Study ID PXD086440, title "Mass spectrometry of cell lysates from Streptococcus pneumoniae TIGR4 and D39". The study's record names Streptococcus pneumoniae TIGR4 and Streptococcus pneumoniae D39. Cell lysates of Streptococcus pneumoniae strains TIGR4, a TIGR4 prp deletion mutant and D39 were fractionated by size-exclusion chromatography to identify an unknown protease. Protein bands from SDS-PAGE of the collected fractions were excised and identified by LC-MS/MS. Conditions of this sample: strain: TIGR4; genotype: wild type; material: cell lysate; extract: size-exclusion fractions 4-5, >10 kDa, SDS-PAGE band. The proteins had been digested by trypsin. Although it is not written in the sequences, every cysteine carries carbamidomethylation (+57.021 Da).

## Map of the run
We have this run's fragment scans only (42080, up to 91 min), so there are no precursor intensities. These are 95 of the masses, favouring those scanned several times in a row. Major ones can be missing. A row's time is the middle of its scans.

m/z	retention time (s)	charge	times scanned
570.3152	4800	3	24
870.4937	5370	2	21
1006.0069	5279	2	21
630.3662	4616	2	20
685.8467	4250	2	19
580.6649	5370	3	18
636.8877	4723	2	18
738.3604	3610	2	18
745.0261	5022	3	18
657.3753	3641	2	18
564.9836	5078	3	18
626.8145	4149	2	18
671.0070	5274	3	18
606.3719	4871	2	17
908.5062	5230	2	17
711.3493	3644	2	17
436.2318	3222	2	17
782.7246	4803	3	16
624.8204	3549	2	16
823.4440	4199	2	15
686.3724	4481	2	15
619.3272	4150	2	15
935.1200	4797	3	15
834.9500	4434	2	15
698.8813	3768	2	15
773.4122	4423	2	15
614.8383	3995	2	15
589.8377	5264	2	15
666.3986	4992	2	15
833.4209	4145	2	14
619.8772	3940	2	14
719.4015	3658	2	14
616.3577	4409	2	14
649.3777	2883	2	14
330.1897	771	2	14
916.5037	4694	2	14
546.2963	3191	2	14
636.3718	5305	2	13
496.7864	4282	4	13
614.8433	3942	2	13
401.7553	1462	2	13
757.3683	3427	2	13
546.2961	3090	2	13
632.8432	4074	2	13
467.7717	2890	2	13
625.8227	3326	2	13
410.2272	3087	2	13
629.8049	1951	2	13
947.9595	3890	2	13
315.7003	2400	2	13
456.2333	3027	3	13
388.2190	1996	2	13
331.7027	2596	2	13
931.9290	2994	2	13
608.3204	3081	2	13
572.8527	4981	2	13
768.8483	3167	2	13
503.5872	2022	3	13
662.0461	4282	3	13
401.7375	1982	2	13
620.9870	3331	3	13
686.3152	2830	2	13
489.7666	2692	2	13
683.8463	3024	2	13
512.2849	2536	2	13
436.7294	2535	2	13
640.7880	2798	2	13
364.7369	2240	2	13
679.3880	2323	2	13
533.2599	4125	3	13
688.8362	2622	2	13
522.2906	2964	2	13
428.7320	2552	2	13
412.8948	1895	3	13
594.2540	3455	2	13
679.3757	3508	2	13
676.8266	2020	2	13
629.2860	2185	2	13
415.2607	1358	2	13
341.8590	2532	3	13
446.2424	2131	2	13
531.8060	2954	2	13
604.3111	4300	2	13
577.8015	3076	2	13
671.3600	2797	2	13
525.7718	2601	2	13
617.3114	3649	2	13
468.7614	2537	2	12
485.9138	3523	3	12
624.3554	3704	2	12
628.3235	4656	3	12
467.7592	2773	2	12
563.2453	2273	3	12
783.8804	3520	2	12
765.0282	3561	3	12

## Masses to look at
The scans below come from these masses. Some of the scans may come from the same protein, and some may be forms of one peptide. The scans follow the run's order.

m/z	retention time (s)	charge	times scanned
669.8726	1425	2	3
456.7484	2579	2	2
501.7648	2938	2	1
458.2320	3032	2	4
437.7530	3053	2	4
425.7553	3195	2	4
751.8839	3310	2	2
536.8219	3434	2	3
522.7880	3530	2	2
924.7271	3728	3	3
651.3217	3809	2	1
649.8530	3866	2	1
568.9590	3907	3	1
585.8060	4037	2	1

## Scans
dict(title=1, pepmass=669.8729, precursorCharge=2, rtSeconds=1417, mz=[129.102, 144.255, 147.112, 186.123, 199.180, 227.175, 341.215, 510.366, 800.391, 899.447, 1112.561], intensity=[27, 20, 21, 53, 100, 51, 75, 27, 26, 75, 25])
Sequences that fit:
#1 LINVVETHQTGK (strong, 90%)
Peak annotations: 129.10 (y1-H2O), 147.11 (y1), 186.12 (y2-H2O), 199.18 (a2), 227.18 (b2), 341.22 (b3), 800.39 (y7), 899.45 (y8), 1112.56 (y10)

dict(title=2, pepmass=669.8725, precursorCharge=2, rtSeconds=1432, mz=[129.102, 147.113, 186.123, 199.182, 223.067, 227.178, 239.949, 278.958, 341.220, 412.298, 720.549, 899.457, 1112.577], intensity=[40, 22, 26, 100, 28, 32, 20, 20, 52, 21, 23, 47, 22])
The same precursor as scan 1 and at about the same time. Recurring here: scan 1's b2, b3, y1, y8 and y10.
Sequences that fit:
#1 LINVVETHQTGK (strong, 90%)
Peak annotations: 129.10 (y1-H2O), 147.11 (y1), 186.12 (y2-H2O), 199.18 (a2), 227.18 (b2), 341.22 (b3), 899.46 (y8), 1112.58 (y10)

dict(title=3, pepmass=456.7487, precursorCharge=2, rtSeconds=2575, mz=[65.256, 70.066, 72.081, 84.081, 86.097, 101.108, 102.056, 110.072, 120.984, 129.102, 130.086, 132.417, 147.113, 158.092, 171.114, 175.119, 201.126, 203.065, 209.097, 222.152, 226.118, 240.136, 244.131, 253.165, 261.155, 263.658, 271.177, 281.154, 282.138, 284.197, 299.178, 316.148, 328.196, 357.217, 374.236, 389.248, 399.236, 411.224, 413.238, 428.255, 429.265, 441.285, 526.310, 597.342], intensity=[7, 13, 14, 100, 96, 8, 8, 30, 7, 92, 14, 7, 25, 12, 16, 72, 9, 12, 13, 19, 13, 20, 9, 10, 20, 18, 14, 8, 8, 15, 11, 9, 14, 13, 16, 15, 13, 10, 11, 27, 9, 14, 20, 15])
Sequences that fit:
#1 SDLAHLTR (very strong, 99%)
Peak annotations: 86.10 (immonium L/I), 110.07 (immonium H), 158.09 (y1-NH3), 175.12 (y1), 203.07 (b2), 263.66 (y4++), 299.18 (y5++), 316.15 (b3), 389.25 (y3), 413.24 (y7++), 526.31 (y4), 597.34 (y5)

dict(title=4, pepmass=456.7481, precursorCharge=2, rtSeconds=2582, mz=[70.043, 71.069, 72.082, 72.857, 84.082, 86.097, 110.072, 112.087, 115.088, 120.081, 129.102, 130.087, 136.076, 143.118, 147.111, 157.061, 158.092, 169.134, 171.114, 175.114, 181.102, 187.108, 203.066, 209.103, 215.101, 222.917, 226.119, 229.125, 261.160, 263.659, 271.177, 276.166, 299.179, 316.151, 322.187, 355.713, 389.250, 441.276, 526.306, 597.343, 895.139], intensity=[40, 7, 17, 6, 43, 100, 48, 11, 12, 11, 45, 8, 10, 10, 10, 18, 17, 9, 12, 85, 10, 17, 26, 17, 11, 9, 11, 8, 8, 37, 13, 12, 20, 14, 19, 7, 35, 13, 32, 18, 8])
Same precursor as scan 3 and at about the same time. Shared peaks include that scan's b2, b3, y3, y4, y4++, y5 and y5++.
Sequences that fit:
#1 SDLAHLTR (very strong, 99%)
Peak annotations: 86.10 (immonium L/I), 110.07 (immonium H), 112.09 (immonium R-NH3), 158.09 (y1-NH3), 203.07 (b2), 209.10 (internal AH), 263.66 (y4++), 276.17 (y2), 299.18 (y5++), 316.15 (b3), 322.19 (internal LAH), 355.71 (y6++), 389.25 (y3), 526.31 (y4), 597.34 (y5)

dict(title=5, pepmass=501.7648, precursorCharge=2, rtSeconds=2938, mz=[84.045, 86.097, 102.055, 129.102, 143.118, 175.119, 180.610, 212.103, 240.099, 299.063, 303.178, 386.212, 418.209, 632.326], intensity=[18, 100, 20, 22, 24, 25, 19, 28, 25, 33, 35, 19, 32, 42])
Sequences that fit:
#1 QELTLDAGR (very strong, 99%)
Peak annotations: 84.05 (immonium E-H2O), 86.10 (immonium L/I), 102.06 (immonium E), 175.12 (y1), 240.10 (b2-H2O), 303.18 (y3), 418.21 (y4), 632.33 (y6)

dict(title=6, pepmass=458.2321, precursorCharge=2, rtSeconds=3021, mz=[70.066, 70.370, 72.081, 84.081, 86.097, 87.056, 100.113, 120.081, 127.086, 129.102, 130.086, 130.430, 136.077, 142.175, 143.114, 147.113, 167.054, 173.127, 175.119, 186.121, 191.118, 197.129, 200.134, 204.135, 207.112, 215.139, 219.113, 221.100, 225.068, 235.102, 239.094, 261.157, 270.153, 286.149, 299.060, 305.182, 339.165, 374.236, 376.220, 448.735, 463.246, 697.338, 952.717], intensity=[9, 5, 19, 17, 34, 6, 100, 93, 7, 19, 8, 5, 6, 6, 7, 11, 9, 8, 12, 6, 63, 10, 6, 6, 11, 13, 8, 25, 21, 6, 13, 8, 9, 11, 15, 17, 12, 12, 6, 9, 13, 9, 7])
Sequences that fit:
#1 AFSFSATGK (very strong, 99%)
Peak annotations: 84.08 (immonium K-NH3), 120.08 (immonium F), 129.10 (y1-H2O), 130.09 (y1-NH3), 147.11 (y1), 191.12 (a2), 204.14 (y2), 219.11 (b2), 305.18 (y3), 376.22 (y4)

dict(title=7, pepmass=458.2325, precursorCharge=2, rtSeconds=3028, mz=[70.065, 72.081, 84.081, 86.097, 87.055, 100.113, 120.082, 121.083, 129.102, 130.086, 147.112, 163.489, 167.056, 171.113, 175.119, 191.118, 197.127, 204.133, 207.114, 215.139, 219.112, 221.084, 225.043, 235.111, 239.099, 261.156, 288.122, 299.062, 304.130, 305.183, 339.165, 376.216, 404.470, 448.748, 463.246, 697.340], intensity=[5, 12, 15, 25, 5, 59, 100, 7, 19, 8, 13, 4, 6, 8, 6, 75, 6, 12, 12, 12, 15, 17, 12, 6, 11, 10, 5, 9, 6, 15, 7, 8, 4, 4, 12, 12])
The same precursor as scan 6 and at about the same time. Shared peaks include scan 6's b2, y1, y2, y3 and y4.
Sequences that fit:
#1 AFSFSATGK (very strong, 99%)
Peak annotations: 84.08 (immonium K-NH3), 120.08 (immonium F), 121.08 (immonium F iso1), 129.10 (y1-H2O), 130.09 (y1-NH3), 147.11 (y1), 191.12 (a2), 204.13 (y2), 219.11 (b2), 305.18 (y3), 376.22 (y4), 463.25 (y5), 697.34 (y7)

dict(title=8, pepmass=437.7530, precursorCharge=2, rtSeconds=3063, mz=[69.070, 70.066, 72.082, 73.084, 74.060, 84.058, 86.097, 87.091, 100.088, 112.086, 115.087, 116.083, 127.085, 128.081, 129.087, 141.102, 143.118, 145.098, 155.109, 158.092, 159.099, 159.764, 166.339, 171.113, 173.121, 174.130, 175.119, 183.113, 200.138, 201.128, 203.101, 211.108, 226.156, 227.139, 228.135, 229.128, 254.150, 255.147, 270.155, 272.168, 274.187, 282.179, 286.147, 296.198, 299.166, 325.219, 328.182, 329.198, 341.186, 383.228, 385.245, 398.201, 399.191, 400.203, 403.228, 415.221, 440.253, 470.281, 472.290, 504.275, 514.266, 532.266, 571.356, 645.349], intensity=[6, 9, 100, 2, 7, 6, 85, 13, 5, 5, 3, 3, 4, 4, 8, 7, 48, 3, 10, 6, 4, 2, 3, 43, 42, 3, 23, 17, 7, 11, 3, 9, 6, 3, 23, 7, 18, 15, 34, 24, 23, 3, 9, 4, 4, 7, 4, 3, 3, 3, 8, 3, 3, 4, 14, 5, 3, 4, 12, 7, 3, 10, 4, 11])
Sequences that fit:
#1 LGISTDLR (strong, 95%)
Peak annotations: 74.06 (immonium T), 86.10 (immonium L/I), 112.09 (immonium R-NH3), 143.12 (a2), 158.09 (y1-NH3), 171.11 (b2), 175.12 (y1), 403.23 (y3), 504.28 (y4)

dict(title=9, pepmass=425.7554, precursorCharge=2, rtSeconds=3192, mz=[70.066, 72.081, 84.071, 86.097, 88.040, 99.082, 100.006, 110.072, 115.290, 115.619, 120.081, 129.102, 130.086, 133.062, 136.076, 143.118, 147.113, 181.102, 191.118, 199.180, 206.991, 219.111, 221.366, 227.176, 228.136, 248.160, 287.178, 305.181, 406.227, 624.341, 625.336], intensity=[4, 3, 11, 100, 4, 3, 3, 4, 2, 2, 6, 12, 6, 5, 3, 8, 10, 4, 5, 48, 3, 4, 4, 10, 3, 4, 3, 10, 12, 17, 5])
Sequences that fit:
#1 LLAFTGTK (moderate, 70%)
#2 ILAFTGTK (very weak, 30%)
Peak annotations (best match): 86.10 (immonium L/I), 120.08 (immonium F), 129.10 (y1-H2O), 130.09 (y1-NH3), 147.11 (y1), 191.12 (internal AF-CO), 199.18 (a2), 219.11 (internal AF), 227.18 (b2), 248.16 (y2), 305.18 (y3), 406.23 (y4), 624.34 (y6)

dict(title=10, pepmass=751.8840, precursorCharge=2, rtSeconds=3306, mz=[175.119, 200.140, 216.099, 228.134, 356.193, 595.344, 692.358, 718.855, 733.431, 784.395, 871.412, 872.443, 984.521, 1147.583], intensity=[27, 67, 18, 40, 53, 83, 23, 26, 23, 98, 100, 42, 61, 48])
Sequences that fit:
#1 NLQYLSPEQAPSR (very strong, 99%)
Peak annotations: 175.12 (y1), 200.14 (a2), 228.13 (b2), 356.19 (b3), 784.40 (y7), 871.41 (y8), 984.52 (y9), 1147.58 (y10)

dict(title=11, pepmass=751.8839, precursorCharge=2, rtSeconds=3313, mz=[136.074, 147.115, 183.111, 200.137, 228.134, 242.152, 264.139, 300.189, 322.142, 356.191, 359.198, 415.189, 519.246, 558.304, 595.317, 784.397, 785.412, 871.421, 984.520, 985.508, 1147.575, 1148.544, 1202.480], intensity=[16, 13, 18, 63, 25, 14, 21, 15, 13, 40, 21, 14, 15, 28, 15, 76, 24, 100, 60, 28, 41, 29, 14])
Same precursor as scan 10 and at about the same time. The peaks in common include scan 10's b2, b3, y7, y8, y9 and y10.
Sequences that fit:
#1 NLQYLSPEQAPSR (very strong, 99%)
Peak annotations: 136.07 (immonium Y), 200.14 (a2), 228.13 (b2), 242.15 (internal LQ), 356.19 (b3), 359.20 (y3), 519.25 (b4), 558.30 (y5), 784.40 (y7), 871.42 (y8), 984.52 (y9), 1147.58 (y10)

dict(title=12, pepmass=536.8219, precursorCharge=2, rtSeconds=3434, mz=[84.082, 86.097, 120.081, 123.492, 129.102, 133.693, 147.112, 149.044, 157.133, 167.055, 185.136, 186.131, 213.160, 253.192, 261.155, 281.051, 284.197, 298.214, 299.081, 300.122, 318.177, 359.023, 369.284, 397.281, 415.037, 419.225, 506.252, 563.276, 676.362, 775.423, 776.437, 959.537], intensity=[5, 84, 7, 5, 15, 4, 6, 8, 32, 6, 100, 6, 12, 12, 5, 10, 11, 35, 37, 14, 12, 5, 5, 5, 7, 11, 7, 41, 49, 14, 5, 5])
Sequences that fit:
#1 IALVLGSTGNK (very strong, 99%)
Peak annotations: 84.08 (immonium K-NH3), 86.10 (immonium L/I), 129.10 (y1-H2O), 147.11 (y1), 157.13 (a2), 213.16 (internal LV), 261.16 (y2), 284.20 (internal ALV), 298.21 (b3), 318.18 (y3), 369.28 (a4), 397.28 (b4), 419.23 (y4), 506.25 (y5), 563.28 (y6), 676.36 (y7), 775.42 (y8), 959.54 (y10)

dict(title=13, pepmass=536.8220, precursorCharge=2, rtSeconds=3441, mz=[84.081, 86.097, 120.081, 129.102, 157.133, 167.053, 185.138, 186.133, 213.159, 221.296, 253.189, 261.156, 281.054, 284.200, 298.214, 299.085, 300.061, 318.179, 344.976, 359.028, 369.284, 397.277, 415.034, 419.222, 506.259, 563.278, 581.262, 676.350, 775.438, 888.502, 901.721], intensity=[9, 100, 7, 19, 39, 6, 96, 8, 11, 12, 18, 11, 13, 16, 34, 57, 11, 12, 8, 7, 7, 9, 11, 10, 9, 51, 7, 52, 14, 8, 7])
The same precursor as scan 12 and at about the same time. Recurring here: that scan's b4, y2, y3, y4, y5, y6, y7 and y8.
Sequences that fit:
#1 IALVLGSTGNK (very strong, 99%)
Peak annotations: 84.08 (immonium K-NH3), 86.10 (immonium L/I), 129.10 (y1-H2O), 157.13 (a2), 213.16 (internal LV), 261.16 (y2), 284.20 (internal ALV), 298.21 (b3), 318.18 (y3), 369.28 (a4), 397.28 (b4), 419.22 (y4), 506.26 (y5), 563.28 (y6), 676.35 (y7), 775.44 (y8), 888.50 (y9)

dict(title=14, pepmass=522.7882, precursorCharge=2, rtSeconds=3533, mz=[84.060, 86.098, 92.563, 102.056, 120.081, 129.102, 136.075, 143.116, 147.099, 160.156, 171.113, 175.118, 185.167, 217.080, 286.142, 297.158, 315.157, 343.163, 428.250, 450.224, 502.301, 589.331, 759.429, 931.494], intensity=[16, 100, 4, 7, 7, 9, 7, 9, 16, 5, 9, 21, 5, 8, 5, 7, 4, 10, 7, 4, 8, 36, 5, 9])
Sequences that fit:
#1 LGDGISLVDR (very strong, 99%)
Peak annotations: 86.10 (immonium L/I), 143.12 (a2), 171.11 (b2), 175.12 (y1), 286.14 (b3), 343.16 (b4), 502.30 (y4), 589.33 (y5), 759.43 (y7), 931.49 (y9)

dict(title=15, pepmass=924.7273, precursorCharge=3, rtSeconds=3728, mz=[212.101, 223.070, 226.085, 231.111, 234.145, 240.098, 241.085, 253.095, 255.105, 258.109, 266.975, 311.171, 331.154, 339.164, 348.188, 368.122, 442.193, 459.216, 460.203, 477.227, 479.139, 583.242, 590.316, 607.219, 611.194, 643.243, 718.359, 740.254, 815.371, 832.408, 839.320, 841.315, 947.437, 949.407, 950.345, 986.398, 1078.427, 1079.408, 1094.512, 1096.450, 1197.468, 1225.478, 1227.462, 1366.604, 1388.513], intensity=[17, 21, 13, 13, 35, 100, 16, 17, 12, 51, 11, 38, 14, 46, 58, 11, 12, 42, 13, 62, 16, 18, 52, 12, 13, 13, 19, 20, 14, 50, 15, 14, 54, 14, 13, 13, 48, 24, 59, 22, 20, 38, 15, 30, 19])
Sequences that fit:
#1 EQVEDQDHDFYGSQFDNQIENSK (strong, 90%)
Peak annotations: 234.15 (y2), 240.10 (b2-H2O), 241.09 (b2-NH3), 253.10 (internal DH), 258.11 (b2), 339.16 (b3-H2O), 348.19 (y3), 368.12 (internal DHD), 459.22 (y4-H2O), 460.20 (y4-NH3), 477.23 (y4), 583.24 (b5-H2O), 590.32 (y5), 832.41 (y7), 947.44 (y8), 1078.43 (b9-H2O), 1079.41 (b9-NH3), 1094.51 (y9), 1225.48 (b10-H2O), 1366.60 (y12), 1388.51 (b11-H2O)

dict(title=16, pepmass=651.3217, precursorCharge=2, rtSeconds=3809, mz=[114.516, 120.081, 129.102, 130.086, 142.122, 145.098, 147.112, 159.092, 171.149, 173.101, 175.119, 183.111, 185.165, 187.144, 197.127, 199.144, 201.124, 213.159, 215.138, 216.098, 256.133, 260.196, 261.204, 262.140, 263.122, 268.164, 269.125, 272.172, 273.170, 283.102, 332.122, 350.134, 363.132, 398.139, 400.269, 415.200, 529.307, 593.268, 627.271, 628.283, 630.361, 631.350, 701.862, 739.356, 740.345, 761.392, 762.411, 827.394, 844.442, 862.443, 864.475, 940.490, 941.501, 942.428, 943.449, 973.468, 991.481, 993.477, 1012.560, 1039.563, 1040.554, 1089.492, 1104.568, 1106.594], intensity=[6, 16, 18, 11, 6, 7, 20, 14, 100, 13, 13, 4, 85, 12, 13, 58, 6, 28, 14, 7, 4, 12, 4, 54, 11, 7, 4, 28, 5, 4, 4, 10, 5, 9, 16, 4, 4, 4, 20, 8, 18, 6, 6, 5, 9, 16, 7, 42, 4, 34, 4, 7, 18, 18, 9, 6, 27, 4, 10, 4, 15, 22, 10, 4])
Sequences that fit:
#1 VIFDSISYDSR (very strong, 99%)
Peak annotations: 120.08 (immonium F), 175.12 (y1), 185.17 (a2), 213.16 (b2), 350.13 (internal FDS), 593.27 (y10-NH3++), 627.27 (y5), 740.35 (y6), 762.41 (b7), 827.39 (y7), 942.43 (y8), 1089.49 (y9)
Further peaks fit a co-eluting peptide: VVITATNM(+15.99)LETMTEKPR, 3+, precursor 650.67. Ions: 199.14 (b2), 272.17 (y2), 400.27 (y3), 529.31 (y4), 630.36 (y5), 862.44 (y7)

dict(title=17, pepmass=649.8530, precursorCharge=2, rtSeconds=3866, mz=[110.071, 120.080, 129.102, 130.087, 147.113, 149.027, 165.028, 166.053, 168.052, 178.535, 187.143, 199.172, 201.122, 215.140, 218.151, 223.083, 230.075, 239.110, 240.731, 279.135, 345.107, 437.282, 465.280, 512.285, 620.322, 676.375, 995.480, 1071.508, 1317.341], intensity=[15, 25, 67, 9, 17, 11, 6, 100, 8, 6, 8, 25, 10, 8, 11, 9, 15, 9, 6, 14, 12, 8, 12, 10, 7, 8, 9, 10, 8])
Sequences that fit:
#1 KVTEDTLFFAK (strong, 90%)
Peak annotations: 120.08 (immonium F), 129.10 (y1-H2O), 130.09 (y1-NH3), 147.11 (y1), 201.12 (y2-NH3), 218.15 (y2), 512.29 (y4)

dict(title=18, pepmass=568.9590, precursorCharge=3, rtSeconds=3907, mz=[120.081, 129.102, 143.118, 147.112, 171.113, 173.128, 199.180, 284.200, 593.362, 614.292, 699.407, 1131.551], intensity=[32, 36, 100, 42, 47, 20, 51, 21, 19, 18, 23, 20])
Sequences that fit:
#1 AVIINSDM(+15.99)DHFSVLK (strong, 85%)
Peak annotations: 120.08 (immonium F), 129.10 (y1-H2O), 143.12 (a2), 147.11 (y1), 171.11 (b2), 284.20 (b3), 593.36 (y5)

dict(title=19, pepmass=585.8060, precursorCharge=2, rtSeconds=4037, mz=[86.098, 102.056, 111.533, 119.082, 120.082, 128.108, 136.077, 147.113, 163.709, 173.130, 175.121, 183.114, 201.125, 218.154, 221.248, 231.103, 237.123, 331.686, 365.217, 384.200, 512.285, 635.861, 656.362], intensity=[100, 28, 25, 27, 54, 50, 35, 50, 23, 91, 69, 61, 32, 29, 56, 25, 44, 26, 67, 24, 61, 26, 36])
Against scan 17, the neutral mass is about 128.09 Da lighter. The peaks in common include that scan's y1, y2 and y4.
Sequences that fit:
#1 VTEDTLFFAK (very strong, 99%)
Peak annotations: 86.10 (immonium L/I), 102.06 (immonium E), 120.08 (immonium F), 147.11 (y1), 173.13 (a2), 183.11 (b2-H2O), 201.13 (b2), 218.15 (y2), 365.22 (y3), 512.29 (y4)

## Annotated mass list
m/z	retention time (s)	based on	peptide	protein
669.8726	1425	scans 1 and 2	LINVVETHQTGK	murE
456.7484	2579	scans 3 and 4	SDLAHLTR	mreC
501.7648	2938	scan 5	QELTLDAGR	mreC
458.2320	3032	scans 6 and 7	AFSFSATGK	murE
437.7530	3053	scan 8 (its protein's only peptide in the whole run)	LGISTDLR	Bacteriophage pi2 protein 35 (A0A098APR9) (rests on one peptide)
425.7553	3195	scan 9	LLAFTGTK (I or L uncertain)	murE
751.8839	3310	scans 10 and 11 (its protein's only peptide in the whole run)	NLQYLSPEQAPSR	Type I restriction-modification system S subunit (A0A088DA58) (rests on one peptide)
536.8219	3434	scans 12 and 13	IALVLGSTGNK	murE
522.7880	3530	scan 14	LGDGISLVDR	mreC
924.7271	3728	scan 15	EQVEDQDHDFYGSQFDNQIENSK	murE
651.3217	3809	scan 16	VIFDSISYDSR	murE
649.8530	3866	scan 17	KVTEDTLFFAK	murE
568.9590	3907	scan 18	AVIINSDM(+15.99)DHFSVLK	murE
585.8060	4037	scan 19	VTEDTLFFAK	murE

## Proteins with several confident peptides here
- Scans 1, 2, 6, 7, 9, 12, 13, 15, 16, 17, 18 and 19: 9 peptides of UDP-N-acetylmuramoyl-L-alanyl-D-glutamate--L-lysine ligase (murE, Q04JL8). These scans cover residues 33-54, 113-120, 238-284 and 357-379 of its 481 residues.
- Scans 3, 4, 5 and 14: 3 peptides of Cell shape-determining protein MreC (mreC, Q8DMY2). These scans cover residues 36-45, 59-66 and 128-136 of its 272 residues.